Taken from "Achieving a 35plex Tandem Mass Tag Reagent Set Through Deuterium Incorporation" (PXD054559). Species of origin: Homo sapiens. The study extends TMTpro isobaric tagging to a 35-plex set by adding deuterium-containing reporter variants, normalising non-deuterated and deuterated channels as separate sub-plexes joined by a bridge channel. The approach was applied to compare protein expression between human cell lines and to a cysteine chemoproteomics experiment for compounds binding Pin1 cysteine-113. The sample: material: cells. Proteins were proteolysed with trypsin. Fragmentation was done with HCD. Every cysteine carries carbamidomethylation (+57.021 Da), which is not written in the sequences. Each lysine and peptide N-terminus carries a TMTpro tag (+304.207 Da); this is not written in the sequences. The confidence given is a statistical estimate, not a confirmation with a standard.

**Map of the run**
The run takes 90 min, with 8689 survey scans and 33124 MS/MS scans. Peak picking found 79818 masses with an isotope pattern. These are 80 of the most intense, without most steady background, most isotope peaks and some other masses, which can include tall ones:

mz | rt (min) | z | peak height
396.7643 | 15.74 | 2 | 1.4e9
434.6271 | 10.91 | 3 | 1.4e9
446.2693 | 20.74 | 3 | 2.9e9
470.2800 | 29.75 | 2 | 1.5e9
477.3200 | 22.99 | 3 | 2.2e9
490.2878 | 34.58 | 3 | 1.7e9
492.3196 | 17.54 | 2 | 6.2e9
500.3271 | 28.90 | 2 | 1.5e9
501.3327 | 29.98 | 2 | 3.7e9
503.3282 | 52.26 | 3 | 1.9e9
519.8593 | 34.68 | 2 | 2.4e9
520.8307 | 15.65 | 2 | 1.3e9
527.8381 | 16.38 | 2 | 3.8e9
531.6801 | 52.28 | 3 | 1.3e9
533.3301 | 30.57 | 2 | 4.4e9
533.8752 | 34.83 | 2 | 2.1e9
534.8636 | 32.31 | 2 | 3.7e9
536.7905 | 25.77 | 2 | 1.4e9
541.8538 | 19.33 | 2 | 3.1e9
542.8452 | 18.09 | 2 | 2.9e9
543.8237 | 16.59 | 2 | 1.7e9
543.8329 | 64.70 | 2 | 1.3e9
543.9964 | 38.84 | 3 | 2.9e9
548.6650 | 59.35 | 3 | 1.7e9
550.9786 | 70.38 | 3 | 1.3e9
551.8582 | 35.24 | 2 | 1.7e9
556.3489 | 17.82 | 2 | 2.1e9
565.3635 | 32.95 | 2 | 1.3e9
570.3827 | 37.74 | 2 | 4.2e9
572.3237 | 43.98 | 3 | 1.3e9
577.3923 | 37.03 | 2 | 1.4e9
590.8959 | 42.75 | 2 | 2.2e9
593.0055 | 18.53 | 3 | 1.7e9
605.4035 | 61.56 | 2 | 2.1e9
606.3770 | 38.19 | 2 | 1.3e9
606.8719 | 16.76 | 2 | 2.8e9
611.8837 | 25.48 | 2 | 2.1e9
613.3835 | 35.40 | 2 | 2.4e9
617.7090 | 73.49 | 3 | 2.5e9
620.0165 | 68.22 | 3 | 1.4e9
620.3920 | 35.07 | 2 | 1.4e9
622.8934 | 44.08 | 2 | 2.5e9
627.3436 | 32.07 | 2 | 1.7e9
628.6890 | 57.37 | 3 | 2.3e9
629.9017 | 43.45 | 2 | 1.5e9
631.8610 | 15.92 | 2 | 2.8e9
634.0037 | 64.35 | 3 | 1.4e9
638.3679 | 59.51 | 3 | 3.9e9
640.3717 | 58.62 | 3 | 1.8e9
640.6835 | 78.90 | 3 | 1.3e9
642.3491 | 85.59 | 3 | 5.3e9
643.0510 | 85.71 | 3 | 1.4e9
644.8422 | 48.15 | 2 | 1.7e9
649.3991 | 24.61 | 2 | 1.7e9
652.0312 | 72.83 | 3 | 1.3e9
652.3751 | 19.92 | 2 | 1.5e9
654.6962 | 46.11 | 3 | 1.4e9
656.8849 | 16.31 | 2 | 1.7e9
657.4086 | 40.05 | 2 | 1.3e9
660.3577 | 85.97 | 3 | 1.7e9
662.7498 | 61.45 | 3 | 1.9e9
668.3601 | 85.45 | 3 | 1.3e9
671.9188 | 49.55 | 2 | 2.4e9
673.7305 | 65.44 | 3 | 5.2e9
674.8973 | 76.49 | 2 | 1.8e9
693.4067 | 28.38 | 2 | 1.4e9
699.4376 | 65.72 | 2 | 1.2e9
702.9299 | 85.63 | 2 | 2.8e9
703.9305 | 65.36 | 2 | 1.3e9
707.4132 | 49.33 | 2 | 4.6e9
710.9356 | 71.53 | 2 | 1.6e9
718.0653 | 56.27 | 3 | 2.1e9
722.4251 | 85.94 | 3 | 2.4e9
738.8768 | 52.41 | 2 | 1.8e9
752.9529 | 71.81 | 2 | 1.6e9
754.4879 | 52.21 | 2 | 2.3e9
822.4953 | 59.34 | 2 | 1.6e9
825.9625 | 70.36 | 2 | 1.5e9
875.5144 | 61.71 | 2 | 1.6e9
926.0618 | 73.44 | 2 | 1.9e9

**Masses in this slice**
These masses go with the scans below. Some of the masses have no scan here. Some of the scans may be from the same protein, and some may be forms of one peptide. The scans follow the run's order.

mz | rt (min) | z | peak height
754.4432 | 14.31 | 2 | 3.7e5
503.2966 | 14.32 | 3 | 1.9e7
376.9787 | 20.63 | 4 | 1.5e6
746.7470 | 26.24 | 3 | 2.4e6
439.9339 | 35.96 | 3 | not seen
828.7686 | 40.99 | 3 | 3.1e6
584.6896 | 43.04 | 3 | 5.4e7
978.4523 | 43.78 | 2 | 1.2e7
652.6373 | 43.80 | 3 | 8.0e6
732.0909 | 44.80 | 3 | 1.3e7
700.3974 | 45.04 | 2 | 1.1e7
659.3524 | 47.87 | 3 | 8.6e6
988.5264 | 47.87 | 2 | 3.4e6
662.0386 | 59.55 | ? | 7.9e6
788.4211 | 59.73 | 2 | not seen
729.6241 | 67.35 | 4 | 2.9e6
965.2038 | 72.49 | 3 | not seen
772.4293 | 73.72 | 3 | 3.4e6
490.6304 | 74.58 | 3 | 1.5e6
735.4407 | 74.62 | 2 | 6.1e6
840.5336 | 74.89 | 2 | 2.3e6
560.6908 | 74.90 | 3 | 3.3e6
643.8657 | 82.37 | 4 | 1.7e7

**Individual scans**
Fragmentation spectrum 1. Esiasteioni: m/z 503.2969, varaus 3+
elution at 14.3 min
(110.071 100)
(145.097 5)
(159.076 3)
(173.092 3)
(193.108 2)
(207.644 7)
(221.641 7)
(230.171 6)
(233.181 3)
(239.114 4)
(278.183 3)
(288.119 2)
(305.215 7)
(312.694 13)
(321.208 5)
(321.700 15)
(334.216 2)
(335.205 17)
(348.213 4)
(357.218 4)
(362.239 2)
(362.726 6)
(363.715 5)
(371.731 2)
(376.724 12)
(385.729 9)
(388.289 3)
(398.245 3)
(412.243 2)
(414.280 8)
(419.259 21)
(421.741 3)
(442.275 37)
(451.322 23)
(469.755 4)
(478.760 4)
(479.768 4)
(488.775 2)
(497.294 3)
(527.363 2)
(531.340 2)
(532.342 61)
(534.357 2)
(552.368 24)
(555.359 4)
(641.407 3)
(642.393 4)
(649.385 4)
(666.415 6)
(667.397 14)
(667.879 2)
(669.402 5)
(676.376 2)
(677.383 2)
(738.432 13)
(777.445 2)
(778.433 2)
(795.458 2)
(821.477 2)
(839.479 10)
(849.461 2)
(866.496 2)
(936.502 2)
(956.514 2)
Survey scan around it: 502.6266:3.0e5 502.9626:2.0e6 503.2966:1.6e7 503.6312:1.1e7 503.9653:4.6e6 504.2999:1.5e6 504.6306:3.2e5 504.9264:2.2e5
Annotated peaks:
y1 +K	451.322
y2 +T	552.368
y3 +N	666.415
y4 +E	795.458
y5 +A	866.496
b1 +H	442.275
b1++	221.641
b2 +I	555.359
b2++	278.183
b3 +S	642.393
b3++	321.700
b4++ +A	357.218
b5++ +E	421.741
b6 +N	956.514
b6++	478.760
y2-H2O	534.357
y3-NH3	649.385
y4-H2O	777.445
y4-NH3	778.433
y5-NH3	849.461
y6-NH3	936.502
b3-H2O++	312.694
b4-H2O++	348.213
b6-H2O++	469.755
a1	414.280
a2	527.363
p-H2O+++	497.294
internal-SA	159.076
internal-SAE	288.119
immonium H	110.071
whole tag	305.215
Peptide: HISAENTK
Confidence: 99%
Other contenders: none close
From: Endothelial protein C receptor (PROCR, Q9UNN8)

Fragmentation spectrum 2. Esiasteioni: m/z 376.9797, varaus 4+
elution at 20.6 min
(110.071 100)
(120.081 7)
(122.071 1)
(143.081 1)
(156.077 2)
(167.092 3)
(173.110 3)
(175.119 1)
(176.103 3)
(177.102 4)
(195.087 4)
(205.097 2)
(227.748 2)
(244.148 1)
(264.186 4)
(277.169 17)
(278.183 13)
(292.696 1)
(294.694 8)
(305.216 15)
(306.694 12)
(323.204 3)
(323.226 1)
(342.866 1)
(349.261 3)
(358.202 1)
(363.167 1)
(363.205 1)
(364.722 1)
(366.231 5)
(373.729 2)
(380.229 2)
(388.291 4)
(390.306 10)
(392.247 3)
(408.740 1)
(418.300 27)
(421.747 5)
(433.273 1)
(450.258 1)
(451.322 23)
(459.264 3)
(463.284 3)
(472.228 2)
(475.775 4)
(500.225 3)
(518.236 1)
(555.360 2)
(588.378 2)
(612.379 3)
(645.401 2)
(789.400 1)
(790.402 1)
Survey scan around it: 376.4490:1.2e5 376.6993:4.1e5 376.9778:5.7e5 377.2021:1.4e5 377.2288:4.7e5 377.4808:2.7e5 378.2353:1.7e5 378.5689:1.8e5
Annotated peaks:
y1 +K	451.322
y2 +H	588.378
y2++	294.694
y3 +G	645.401
y3++	323.204
y4++ +T	373.729
y6++ +GF	475.775
y7+++ +H	363.205
b1 +L	418.300
b2 +H	555.360
b2++	278.183
b3 +G	612.379
b3++	306.694
b4++ +F	380.229
b6++ +TG	459.264
y4-H2O++	364.722
b5-H2O++	421.747
b6-H2O++	450.258
a1	390.306
internal-HG-CO	167.092
internal-GF-CO	177.102
internal-HG	195.087
internal-GF	205.097
internal-GFTG	363.167
immonium H	110.071
immonium F	120.081
whole tag	305.216
Peptide: LHGFTGHK
Confidence: 99%
Other contenders: none close
From: Spermatogenesis-associated protein 20 (SPATA20, Q8TB22)

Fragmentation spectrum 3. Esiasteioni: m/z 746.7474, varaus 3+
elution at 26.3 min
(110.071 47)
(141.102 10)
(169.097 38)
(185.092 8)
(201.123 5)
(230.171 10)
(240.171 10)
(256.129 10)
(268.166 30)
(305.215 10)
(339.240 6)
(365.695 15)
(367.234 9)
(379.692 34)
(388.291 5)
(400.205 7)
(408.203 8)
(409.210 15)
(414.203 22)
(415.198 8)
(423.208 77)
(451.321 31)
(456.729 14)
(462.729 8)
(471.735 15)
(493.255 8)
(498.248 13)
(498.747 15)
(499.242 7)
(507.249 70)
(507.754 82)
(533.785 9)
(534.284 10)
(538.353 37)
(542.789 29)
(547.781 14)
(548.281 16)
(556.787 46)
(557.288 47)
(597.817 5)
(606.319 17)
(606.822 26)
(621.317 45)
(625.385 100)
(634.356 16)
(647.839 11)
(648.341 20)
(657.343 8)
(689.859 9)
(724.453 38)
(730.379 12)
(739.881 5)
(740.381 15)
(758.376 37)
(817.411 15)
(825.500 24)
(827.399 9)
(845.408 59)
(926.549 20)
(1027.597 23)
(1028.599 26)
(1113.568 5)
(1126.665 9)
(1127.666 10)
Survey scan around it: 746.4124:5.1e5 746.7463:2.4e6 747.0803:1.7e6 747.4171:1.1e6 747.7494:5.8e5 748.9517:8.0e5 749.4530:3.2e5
Annotated peaks:
y1 +K	451.321
y2 +S	538.353
y3 +S	625.385
y4 +V	724.453
y5 +T	825.500
y6 +T	926.549
y7 +T	1027.597
y8 +V	1126.665
b3 +SDN	621.317
b4 +H	758.376
b4++	379.692
b5 +S	845.408
b5++	423.208
b6++ +P	471.735
b7++ +A	507.249
b8++ +V	556.787
b9++ +V	606.319
b5-H2O	827.399
b5-H2O++	414.203
b6-H2O++	462.729
b7-H2O++	498.248
b8-H2O++	547.781
b10-H2O++	647.839
a4	730.379
a5	817.411
internal-PA-CO	141.102
internal-PA	169.097
internal-SP	185.092
internal-VT	201.123
internal-SPA	256.129
internal-PAV	268.166
internal-PAVV	367.234
immonium H	110.071
whole tag	305.215
b7-H2O++ iso1	498.747
b7++ iso1	507.754
b8-H2O++ iso1	548.281
b8++ iso1	557.288
y7 iso1	1028.599
y8 iso1	1127.666
Peptide: SDNHSPAVVTTTVSSK
Confidence: 99%
Other contenders: none close
From: Ankyrin repeat domain-containing protein 17 (ANKRD17, O75179)

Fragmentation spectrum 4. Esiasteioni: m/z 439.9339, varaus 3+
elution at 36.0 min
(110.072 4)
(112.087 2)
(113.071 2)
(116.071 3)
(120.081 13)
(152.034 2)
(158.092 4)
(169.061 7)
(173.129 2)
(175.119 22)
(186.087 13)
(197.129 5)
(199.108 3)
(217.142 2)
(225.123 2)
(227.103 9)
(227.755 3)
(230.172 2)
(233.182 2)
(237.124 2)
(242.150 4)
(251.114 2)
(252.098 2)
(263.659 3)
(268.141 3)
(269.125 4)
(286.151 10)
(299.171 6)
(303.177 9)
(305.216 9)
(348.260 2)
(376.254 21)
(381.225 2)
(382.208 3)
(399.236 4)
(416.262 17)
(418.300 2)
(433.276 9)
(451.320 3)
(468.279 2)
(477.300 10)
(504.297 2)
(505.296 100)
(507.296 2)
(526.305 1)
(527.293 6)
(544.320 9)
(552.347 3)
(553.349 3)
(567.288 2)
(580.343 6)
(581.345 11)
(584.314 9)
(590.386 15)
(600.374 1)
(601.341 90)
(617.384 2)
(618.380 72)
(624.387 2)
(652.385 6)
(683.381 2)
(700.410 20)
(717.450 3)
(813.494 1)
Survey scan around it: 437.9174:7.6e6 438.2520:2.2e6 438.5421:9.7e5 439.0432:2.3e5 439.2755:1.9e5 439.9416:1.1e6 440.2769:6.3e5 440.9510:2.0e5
Annotated peaks:
y1 +R	175.119
y2 +Q	303.177
y3 +L	416.262
y4 +Q	544.320
y5 +G	601.341
y6 +V	700.410
y7 +L	813.494
b1 +A	376.254
b2 +E	505.296
b3 +L	618.380
b4 +V	717.450
y1-NH3	158.092
y2-NH3	286.151
y3-NH3	399.236
y4-NH3	527.293
y5-NH3	584.314
y6-NH3	683.381
b3-H2O	600.374
a1	348.260
a2	477.300
a3	590.386
internal-GQ	186.087
internal-QL	242.150
internal-GQL	299.171
immonium R-NH3	112.087
whole tag	305.216
Peptide: AELVGQLQR
Confidence: 99%
Other contenders: none close
From: Phospholysine phosphohistidine inorganic pyrophosphate phosphatase (LHPP, Q9H008)

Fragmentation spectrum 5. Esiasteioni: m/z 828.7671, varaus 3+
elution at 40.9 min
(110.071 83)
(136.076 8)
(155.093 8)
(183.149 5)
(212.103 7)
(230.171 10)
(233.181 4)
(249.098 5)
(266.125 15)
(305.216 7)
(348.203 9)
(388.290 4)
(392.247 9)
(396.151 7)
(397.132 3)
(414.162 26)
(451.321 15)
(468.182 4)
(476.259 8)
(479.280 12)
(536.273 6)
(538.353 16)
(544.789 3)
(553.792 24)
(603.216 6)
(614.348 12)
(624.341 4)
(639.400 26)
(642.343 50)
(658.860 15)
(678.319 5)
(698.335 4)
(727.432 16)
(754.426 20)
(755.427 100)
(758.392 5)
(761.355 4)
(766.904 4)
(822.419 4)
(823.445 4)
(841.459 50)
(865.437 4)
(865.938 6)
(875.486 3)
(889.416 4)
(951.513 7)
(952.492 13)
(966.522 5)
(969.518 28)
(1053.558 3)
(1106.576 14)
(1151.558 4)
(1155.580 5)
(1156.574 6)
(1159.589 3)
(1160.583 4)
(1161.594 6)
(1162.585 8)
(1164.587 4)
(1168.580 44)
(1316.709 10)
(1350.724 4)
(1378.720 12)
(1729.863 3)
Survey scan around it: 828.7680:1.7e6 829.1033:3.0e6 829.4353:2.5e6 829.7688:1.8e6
Annotated peaks:
y1 +K	451.321
y2 +S	538.353
y3 +T	639.400
y4 +D	754.426
y5 +S	841.459
y6 +Q	969.518
y7 +H	1106.576
y7++	553.792
y9 +PL	1316.709
y9++	658.860
y13	1729.863
y13++	865.437
b1 +S	392.247
b2 +S	479.280
b3 +Y	642.343
b4 +L	755.427
b6 +PN	966.522
b7 +S	1053.558
b8 +D	1168.580
b10 +PL	1378.720
b11++ +H	758.392
b12++ +Q	822.419
b13++ +S	865.938
y5-H2O	823.445
y6-H2O	951.513
y6-NH3	952.492
y6-H2O++	476.259
y7-H2O++	544.789
b8-NH3	1151.558
a3	614.348
a4	727.432
a10	1350.724
internal-PN	212.103
internal-HQ	266.125
internal-PLH	348.203
internal-PNSD	414.162
internal-HQSD	468.182
internal-PLHQSD	678.319
immonium H	110.071
immonium Y	136.076
whole tag	305.216
Peptide: SSYLPNSDPLHQSDTSK
Confidence: 99%
Other contenders: none close
From: Ankyrin repeat domain-containing protein 17 (ANKRD17, O75179)

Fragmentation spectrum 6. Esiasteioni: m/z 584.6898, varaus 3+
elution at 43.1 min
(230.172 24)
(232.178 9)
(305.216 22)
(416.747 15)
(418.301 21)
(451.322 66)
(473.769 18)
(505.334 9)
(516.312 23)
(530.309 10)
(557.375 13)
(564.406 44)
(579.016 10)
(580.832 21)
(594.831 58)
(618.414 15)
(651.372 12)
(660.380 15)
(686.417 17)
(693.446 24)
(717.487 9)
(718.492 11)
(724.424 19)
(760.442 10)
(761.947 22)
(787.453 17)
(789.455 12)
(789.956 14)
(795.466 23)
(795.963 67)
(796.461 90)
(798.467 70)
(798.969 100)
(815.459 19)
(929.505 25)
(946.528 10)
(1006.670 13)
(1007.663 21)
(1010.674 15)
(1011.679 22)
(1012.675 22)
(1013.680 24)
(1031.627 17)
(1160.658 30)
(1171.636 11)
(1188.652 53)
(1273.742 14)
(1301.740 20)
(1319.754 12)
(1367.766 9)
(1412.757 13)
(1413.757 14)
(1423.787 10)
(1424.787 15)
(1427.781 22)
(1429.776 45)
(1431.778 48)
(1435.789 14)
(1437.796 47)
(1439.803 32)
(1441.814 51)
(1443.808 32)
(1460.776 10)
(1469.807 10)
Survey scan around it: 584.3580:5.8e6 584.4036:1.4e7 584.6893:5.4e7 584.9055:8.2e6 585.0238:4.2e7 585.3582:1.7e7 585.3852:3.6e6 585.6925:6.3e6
Annotated peaks:
y1 +K	451.322
y2 +L	564.406
y3 +E	693.446
b1 +L	418.301
b4++ +REE	416.747
b5 +N	946.528
b5++	473.769
b6++ +L	530.309
b7 +E	1188.652
b7++	594.831
b8 +L	1301.740
b8++	651.372
y6-H2O++	516.312
y7-H2O	1160.658
y7-H2O++	580.832
b2-NH3	557.375
b3-NH3	686.417
b4-NH3	815.459
b5-NH3	929.505
b7-NH3	1171.636
a8	1273.742
p-NH3+++	579.016
whole tag	305.216
Peptide: LREENLELK
Confidence: 99%
Other contenders: none close
From: TNFAIP3-interacting protein 1 (TNIP1, Q15025)

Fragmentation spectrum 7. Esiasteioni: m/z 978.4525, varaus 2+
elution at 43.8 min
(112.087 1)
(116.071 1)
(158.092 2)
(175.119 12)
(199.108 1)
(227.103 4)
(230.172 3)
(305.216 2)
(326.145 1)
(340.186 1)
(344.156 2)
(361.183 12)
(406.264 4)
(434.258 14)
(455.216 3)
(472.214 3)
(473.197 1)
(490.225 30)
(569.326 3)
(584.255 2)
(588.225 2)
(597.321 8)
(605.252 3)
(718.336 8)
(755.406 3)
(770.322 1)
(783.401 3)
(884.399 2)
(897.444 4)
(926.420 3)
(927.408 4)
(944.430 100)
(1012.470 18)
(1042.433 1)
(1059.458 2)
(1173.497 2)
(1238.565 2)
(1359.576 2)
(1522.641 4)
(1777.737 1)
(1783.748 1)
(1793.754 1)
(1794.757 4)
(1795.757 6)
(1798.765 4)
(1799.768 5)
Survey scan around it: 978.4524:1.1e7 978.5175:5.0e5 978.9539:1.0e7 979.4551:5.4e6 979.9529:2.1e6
Annotated peaks:
y1 +R	175.119
y3 +GE	361.183
y4 +E	490.225
y5 +D	605.252
y6 +L	718.336
y8 +PE	944.430
y9 +D	1059.458
y10 +N	1173.497
y11 +W	1359.576
y12 +Y	1522.641
b1 +E	434.258
b2 +Y	597.321
b3 +W	783.401
b4 +N	897.444
b5 +D	1012.470
b7 +PE	1238.565
y1-NH3	158.092
y3-NH3	344.156
y4-H2O	472.214
y4-NH3	473.197
y5-NH3	588.225
y8-H2O	926.420
y8-NH3	927.408
y9-NH3	1042.433
a1	406.264
a2	569.326
a3	755.406
internal-PE-CO	199.108
internal-PE	227.103
internal-PEL	340.186
internal-DPEL	455.216
internal-PELDE	584.255
immonium R-NH3	112.087
whole tag	305.216
Peptide: EYWNDPELDEGER
Confidence: 99%
Other contenders: none close
From: Protein KRI1 homolog (KRI1, Q8N9T8)

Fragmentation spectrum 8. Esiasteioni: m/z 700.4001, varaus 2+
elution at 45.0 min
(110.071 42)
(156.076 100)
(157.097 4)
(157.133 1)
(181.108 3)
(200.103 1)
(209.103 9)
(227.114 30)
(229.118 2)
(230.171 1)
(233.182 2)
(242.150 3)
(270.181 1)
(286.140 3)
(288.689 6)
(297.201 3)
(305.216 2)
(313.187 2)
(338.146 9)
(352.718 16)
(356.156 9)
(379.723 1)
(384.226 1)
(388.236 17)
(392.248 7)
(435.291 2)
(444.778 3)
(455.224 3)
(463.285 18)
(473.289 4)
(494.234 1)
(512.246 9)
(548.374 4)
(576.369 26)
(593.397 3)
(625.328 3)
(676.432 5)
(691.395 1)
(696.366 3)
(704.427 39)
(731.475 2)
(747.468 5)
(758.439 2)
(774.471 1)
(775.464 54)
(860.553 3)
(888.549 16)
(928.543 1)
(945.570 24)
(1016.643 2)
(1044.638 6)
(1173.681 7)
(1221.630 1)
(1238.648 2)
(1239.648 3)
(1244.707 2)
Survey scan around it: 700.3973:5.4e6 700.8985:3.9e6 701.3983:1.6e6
Annotated peaks:
y1 +H	156.076
y2 +A	227.114
y3 +E	356.156
y4 +V	455.224
y5 +G	512.246
y6 +I	625.328
y7 +A	696.366
b1 +S	392.248
b2 +A	463.285
b3 +L	576.369
b4 +Q	704.427
b5 +A	775.464
b6 +I	888.549
b7 +G	945.570
b8 +V	1044.638
b9 +E	1173.681
b10 +A	1244.707
y2-H2O	209.103
y3-H2O	338.146
y5-H2O	494.234
b5-NH3	758.439
b7-NH3	928.543
a2	435.291
a3	548.374
a4	676.432
a5	747.468
a6	860.553
a8	1016.643
p-H2O++	691.395
internal-GV	157.097
internal-QA	200.103
internal-VE	229.118
internal-LQ	242.150
internal-IGV	270.181
internal-GVE	286.140
internal-ALQ	313.187
internal-ALQA	384.226
immonium H	110.071
whole tag	305.216
Peptide: SALQAIGVEAH
Confidence: 99%
Other contenders: none close
From: Phospholysine phosphohistidine inorganic pyrophosphate phosphatase (LHPP, Q9H008)

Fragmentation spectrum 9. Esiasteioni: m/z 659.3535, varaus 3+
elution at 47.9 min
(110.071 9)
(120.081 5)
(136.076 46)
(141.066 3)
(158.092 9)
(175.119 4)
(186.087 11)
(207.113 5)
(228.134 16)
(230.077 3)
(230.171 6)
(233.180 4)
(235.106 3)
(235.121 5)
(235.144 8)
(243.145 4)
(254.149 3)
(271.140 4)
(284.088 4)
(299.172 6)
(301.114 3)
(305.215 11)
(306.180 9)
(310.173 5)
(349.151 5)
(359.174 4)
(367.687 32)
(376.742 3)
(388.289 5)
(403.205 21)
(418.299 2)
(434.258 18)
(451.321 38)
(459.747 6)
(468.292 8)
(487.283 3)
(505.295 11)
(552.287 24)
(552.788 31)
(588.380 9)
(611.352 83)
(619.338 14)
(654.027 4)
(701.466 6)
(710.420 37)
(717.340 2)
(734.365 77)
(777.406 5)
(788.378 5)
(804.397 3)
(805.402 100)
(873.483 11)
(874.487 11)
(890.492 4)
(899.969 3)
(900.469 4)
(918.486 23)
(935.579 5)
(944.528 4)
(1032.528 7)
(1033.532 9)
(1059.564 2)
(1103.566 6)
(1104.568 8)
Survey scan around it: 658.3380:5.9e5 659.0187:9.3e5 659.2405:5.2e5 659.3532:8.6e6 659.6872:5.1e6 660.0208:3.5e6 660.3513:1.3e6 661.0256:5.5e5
Annotated peaks:
y1 +K	451.321
y2 +C	611.352
y2++	306.180
y3 +V	710.420
y4 +Y	873.483
y5 +A	944.528
b1 +E	434.258
b2 +A	505.295
b3 +N	619.338
b4 +D	734.365
b5 +A	805.402
b6 +L	918.486
b7 +N	1032.528
b8 +A	1103.566
b2-H2O	487.283
b4-NH3	717.340
b5-NH3	788.378
b6-H2O	900.469
a5	777.406
a6	890.492
internal-AN-CO	158.092
internal-AN	186.087
internal-AY-CO	207.113
internal-LN	228.134
internal-ND	230.077
internal-AY	235.106
internal-ALN	299.172
internal-AND	301.114
internal-NAY	349.151
immonium Y	136.076
whole tag	305.215
y4 iso1	874.487
b7 iso1	1033.532
b8 iso1	1104.568
Peptide: EANDALNAYVCK
Confidence: 99%
Other contenders: none close
From: Integrator complex subunit 3 (INTS3, Q68E01)

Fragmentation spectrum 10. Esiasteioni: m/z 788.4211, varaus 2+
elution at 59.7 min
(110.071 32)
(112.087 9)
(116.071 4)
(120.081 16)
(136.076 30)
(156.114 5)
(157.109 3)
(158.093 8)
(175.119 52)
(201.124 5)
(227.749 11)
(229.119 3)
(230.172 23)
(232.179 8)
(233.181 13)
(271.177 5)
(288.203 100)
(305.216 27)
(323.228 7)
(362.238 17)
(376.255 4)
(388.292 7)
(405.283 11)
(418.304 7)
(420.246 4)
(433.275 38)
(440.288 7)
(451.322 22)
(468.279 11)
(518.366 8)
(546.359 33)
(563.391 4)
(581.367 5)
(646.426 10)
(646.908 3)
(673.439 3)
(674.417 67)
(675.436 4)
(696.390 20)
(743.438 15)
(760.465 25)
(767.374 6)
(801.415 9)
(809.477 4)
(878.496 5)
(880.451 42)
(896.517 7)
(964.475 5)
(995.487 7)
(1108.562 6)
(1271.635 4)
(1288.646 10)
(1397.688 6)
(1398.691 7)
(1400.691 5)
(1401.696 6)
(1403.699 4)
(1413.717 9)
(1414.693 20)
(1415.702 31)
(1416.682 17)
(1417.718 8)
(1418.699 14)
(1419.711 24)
Annotated peaks:
y1 +R	175.119
y2 +I	288.203
y6	767.374
y7 +L	880.451
y8 +D	995.487
y9 +L	1108.562
b1 +Y	468.279
b2 +L	581.367
b3 +D	696.390
b4 +L	809.477
b5 +S	896.517
b8 +YND	1288.646
y1-H2O	157.109
y1-NH3	158.093
y2-NH3	271.177
b5-H2O	878.496
b8-NH3	1271.635
a1	440.288
immonium R-NH3	112.087
immonium Y	136.076
whole tag	305.216
Peptide: YLDLSYNDIR
Confidence: 99%
Other contenders: none close
From: Volume-regulated anion channel subunit LRRC8C (LRRC8C, Q8TDW0)

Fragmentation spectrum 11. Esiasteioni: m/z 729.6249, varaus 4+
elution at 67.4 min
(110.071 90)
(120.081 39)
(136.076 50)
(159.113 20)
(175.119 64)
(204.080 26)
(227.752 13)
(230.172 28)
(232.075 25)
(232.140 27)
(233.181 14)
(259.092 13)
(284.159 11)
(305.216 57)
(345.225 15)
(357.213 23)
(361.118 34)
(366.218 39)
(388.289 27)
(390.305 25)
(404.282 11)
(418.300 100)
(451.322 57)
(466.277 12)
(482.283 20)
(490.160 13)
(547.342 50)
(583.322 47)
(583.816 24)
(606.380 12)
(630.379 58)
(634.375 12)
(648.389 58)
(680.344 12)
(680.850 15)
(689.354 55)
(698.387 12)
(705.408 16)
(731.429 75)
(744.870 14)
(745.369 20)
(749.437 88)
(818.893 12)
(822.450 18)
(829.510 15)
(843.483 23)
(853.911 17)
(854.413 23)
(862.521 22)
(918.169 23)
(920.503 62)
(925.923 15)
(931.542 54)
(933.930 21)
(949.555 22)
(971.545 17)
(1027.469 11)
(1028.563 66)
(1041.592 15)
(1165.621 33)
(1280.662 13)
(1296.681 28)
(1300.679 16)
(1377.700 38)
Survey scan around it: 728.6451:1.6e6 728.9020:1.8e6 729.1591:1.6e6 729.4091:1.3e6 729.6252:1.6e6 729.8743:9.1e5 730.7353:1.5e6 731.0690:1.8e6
Annotated peaks:
y1 +R	175.119
y2 +G	232.140
y3 +L	345.225
y4 +H	482.283
y7 +LFT	843.483
y8 +Q	971.545
y9 +G	1028.563
y10 +H	1165.621
y12 +PD	1377.700
y12++	689.354
y15++ +AEE	853.911
y16++ +C	933.930
b1 +L	418.300
b2 +E	547.342
b3 +T	648.389
b4 +T	749.437
b5 +L	862.521
b6 +S	949.555
y12-H2O++	680.344
y13-H2O++	744.870
y13-NH3++	745.369
b3-H2O	630.379
b4-H2O	731.429
b6-H2O	931.542
a1	390.305
internal-CA-CO	204.080
internal-CA	232.075
internal-EE	259.092
internal-CAE	361.118
internal-CAEE	490.160
immonium H	110.071
immonium F	120.081
whole tag	305.216
y12-H2O++ iso1	680.850
y15++ iso1	854.413
Peptide: LETTLSVCAEEPDHGQLFTHLGR selected as M+1
Confidence: 99%
Other contenders: none close
From: TNFAIP3-interacting protein 1 (TNIP1, Q15025)

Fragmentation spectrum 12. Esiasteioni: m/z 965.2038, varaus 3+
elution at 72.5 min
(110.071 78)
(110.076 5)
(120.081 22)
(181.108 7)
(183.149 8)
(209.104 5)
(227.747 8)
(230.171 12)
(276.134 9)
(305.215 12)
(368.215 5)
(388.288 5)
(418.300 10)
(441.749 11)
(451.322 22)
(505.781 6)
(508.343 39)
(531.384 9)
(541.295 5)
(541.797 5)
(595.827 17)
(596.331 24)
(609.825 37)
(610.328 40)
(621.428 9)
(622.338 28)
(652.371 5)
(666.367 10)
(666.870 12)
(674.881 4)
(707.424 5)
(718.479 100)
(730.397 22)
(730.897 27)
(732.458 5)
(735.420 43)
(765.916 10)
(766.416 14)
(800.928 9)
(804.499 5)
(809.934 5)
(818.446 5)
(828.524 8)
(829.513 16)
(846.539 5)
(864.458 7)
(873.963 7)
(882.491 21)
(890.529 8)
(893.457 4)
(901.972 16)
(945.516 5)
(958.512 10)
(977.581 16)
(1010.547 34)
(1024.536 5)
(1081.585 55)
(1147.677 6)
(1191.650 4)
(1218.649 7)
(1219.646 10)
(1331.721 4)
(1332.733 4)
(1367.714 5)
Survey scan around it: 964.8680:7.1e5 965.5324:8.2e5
Annotated peaks:
y1 +K	451.322
y2 +G	508.343
y3 +L	621.428
y4 +P	718.479
y5 +Q	846.539
y6 +M	977.581
y8 +GI	1147.677
b3 +STE	622.338
b4 +I	735.420
b5 +F	882.491
b6 +Q	1010.547
b7 +A	1081.585
b8 +H	1218.649
b8++	609.825
b9 +I	1331.721
b9++	666.367
b10++ +Q	730.397
b11++ +A	765.916
b14++ +SQG	901.972
b15++ +I	958.512
y5-NH3	829.513
y19-H2O++	1191.650
b12-NH3++	800.928
b13-H2O++	864.458
b14-NH3++	893.457
a4	707.424
internal-AH-CO	181.108
internal-AH	209.104
internal-FQ	276.134
immonium H	110.071
immonium F	120.081
whole tag	305.215
b8++ iso1	610.328
b9++ iso1	666.870
b10++ iso1	730.897
b11++ iso1	766.416
b8 iso1	1219.646
b9 iso1	1332.733
Peptide: STEIFQAHIQASQGIMQPLGK selected as M+1
Confidence: 99%
Other contenders: none close
From: Polyphosphoinositide phosphatase (FIG4, Q92562)

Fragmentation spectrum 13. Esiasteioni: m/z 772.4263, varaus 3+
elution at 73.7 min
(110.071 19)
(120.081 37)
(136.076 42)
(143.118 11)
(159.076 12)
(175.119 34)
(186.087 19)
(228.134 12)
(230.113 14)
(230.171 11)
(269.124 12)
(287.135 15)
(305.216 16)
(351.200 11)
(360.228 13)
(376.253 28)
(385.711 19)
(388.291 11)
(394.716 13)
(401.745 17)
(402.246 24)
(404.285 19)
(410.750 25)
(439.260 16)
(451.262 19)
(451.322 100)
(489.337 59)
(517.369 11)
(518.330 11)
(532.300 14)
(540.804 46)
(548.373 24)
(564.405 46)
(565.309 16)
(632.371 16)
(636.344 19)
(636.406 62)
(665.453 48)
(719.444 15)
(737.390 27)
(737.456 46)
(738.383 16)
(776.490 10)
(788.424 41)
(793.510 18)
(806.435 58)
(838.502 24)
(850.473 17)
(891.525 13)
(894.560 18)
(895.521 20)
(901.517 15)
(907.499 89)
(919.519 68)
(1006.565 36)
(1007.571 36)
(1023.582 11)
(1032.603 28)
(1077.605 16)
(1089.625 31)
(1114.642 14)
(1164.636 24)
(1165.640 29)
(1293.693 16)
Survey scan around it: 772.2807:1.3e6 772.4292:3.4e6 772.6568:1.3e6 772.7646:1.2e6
Annotated peaks:
y1 +R	175.119
y3 +VQ	402.246
y4 +Y	565.309
y5 +A	636.344
y6 +T	737.390
y7 +L	850.473
y8 +G	907.499
y9 +V	1006.565
y10 +A	1077.605
y11 +S	1164.636
b1 +A	376.253
b2 +I	489.337
b3 +F	636.406
b4 +T	737.456
b5 +T	838.502
b6 +G	895.521
b7 +Q	1023.582
b4-H2O	719.444
internal-AVG	228.134
internal-ASA	230.113
internal-TGQ-H2O	269.124
internal-TGQ	287.135
immonium F	120.081
immonium Y	136.076
whole tag	305.216
y9 iso1	1007.571
y11 iso1	1165.640
Peptide: AIFTTGQGASAVGLTAYVQR
Confidence: 99%
Other contenders: none close
From: DNA replication licensing factor MCM2 (MCM2, P49736)

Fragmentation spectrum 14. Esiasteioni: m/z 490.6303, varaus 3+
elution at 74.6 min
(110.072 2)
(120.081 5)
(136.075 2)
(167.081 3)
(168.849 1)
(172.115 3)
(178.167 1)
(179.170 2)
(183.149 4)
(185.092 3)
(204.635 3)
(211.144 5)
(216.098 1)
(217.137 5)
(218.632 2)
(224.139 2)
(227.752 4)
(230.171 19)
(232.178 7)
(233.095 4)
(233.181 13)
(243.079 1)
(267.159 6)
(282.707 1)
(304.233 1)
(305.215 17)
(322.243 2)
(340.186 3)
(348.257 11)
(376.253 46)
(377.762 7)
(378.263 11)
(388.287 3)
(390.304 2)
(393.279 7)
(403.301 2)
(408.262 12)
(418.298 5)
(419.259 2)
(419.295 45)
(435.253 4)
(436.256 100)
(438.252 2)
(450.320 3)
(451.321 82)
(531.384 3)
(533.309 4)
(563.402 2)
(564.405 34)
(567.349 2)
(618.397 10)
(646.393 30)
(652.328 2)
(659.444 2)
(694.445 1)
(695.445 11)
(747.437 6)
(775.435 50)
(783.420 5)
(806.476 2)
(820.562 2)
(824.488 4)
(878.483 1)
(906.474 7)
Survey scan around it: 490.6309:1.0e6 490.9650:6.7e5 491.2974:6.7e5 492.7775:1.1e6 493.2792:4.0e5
Annotated peaks:
y1 +K	451.321
y2 +L	564.405
y2++	282.707
y3 +M	695.445
y4 +E	824.488
b1 +M	436.256
b2 +P	533.309
b3 +L	646.393
b4 +E	775.435
b5 +M	906.474
y4-H2O	806.476
a1	408.262
a3	618.397
a4	747.437
a5	878.483
internal-PL-CO	183.149
internal-PL	211.144
internal-PLE	340.186
whole tag	305.215
Peptide: MPLEMLK
Confidence: 99%
Other contenders: none close
From: Polyphosphoinositide phosphatase (FIG4, Q92562)

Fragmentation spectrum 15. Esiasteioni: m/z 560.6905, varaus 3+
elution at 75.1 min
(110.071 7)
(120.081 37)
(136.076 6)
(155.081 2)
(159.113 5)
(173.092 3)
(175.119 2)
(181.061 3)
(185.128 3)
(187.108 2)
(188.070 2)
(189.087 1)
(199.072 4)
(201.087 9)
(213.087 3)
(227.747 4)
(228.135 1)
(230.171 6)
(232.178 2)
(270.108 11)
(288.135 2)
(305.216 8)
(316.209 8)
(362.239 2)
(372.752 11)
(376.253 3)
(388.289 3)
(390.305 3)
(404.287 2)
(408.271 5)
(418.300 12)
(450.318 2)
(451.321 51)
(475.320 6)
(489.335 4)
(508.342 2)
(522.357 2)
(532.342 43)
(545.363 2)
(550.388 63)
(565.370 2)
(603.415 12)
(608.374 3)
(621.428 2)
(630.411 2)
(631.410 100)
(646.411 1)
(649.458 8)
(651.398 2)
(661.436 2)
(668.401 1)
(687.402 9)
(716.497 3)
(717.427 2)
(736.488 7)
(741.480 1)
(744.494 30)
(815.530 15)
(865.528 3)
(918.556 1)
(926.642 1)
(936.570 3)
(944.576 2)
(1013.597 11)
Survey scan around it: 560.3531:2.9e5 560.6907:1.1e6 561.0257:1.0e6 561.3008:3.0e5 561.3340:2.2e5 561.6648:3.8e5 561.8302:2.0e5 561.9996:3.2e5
Annotated peaks:
y1 +K	451.321
y2 +V	550.388
y3 +V	649.458
y4 +S	736.488
y5 +E	865.528
y6 +A	936.570
b1 +L	418.300
b2 +N	532.342
b3 +V	631.410
b4 +I	744.494
b5 +A	815.530
b6 +E	944.576
y6-H2O	918.556
b7-H2O	1013.597
a1	390.305
a3	603.415
a4	716.497
internal-SV-CO	159.113
internal-AE-CO	173.092
internal-IA	185.128
internal-SV	187.108
internal-AE	201.087
whole tag	305.216
Peptide: LNVIAESVVK
Confidence: 99%
Other contenders: none close
From: Polyphosphoinositide phosphatase (FIG4, Q92562)

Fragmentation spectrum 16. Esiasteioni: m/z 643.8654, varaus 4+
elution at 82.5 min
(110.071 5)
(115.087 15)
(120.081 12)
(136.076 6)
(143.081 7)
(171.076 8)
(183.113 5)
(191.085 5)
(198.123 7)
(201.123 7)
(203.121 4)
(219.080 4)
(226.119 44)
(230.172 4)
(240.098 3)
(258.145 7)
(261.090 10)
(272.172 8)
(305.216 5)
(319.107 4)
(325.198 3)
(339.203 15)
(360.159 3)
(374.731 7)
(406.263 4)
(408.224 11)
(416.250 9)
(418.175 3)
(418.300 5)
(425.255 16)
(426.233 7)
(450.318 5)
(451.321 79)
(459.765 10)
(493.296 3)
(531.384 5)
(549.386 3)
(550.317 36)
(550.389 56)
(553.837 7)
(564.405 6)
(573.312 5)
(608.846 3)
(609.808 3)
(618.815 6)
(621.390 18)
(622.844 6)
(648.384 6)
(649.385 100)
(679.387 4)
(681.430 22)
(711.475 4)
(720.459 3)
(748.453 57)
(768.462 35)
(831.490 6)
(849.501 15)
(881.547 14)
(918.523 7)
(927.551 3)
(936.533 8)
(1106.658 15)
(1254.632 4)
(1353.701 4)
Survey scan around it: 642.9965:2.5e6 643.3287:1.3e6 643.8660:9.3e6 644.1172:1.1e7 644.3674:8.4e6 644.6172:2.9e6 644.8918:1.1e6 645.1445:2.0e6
Annotated peaks:
y1 +K	451.321
y2 +V	550.389
y3 +M	681.430
y4 +S	768.462
y5 +L	881.547
y7 +PQ	1106.658
y7++	553.837
b1 +T	406.263
b2 +S	493.296
b3 +G	550.317
b4 +V	649.385
b5 +V	748.453
b6 +T	849.501
b7 +S	936.533
b10 +CTG	1254.632
b11 +V	1353.701
b6-H2O	831.490
b7-H2O	918.523
a4	621.390
a5	720.459
internal-VT-H2O	183.113
internal-SM-CO	191.085
internal-PQ-CO	198.123
internal-VT	201.123
internal-SM	219.080
internal-PQ	226.119
internal-TGV	258.145
internal-CTG	319.107
internal-LPQ	339.203
internal-CTGV	418.175
internal-PQLS	426.233
whole tag	305.216
Peptide: TSGVVTSCTGVLPQLSMVK
Confidence: 99%
Other contenders: none close
From: DNA replication licensing factor MCM2 (MCM2, P49736)

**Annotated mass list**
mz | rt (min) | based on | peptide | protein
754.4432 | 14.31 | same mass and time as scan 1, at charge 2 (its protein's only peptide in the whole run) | HISAENTK | PROCR (rests on one peptide)
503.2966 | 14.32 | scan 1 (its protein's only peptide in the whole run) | HISAENTK | PROCR (rests on one peptide)
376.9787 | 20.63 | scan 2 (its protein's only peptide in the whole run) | LHGFTGHK | SPATA20 (rests on one peptide)
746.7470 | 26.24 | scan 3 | SDNHSPAVVTTTVSSK | ANKRD17
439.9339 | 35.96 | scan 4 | AELVGQLQR | LHPP
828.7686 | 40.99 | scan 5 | SSYLPNSDPLHQSDTSK | ANKRD17
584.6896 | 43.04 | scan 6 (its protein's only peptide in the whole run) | LREENLELK | TNIP1 (rests on one peptide)
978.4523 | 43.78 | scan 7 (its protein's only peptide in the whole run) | EYWNDPELDEGER | KRI1 (rests on one peptide)
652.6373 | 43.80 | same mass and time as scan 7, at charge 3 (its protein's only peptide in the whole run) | EYWNDPELDEGER | KRI1 (rests on one peptide)
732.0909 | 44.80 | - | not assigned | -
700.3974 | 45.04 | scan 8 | SALQAIGVEAH | LHPP
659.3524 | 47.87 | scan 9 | EANDALNAYVCK | INTS3
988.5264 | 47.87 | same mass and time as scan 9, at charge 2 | EANDALNAYVCK | INTS3
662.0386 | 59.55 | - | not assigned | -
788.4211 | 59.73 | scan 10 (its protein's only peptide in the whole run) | YLDLSYNDIR | LRRC8C (rests on one peptide)
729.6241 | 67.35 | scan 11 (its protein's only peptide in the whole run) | LETTLSVCAEEPDHGQLFTHLGR selected as M+1 | TNIP1 (rests on one peptide)
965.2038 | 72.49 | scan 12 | STEIFQAHIQASQGIMQPLGK selected as M+1 | FIG4
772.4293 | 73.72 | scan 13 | AIFTTGQGASAVGLTAYVQR | MCM2
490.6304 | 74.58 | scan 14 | MPLEMLK | FIG4
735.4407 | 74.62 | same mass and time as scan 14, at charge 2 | MPLEMLK | FIG4
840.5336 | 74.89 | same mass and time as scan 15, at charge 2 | LNVIAESVVK | FIG4
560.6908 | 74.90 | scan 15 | LNVIAESVVK | FIG4
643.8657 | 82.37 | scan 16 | TSGVVTSCTGVLPQLSMVK | MCM2

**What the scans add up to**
- Scans 3 and 5: 2 peptides of Ankyrin repeat domain-containing protein 17 (ANKRD17, O75179). These scans cover residues 1635-1650 and 2288-2304 of its 2603 residues.
- Scans 4 and 8: 2 peptides of Phospholysine phosphohistidine inorganic pyrophosphate phosphatase (LHPP, Q9H008). These scans cover residues 62-70 and 197-207 of its 270 residues.
- Scans 6 and 11: 2 peptides of TNFAIP3-interacting protein 1 (TNIP1, Q15025). These scans cover residues 164-186 and 240-248 of its 636 residues.
- Scans 12, 14 and 15: 3 peptides of Polyphosphoinositide phosphatase (FIG4, Q92562). These scans cover residues 184-190, 433-442 and 872-892 of its 907 residues.
- Scans 13 and 16: 2 peptides of DNA replication licensing factor MCM2 (MCM2, P49736). These scans cover residues 308-326 and 543-562 of its 904 residues.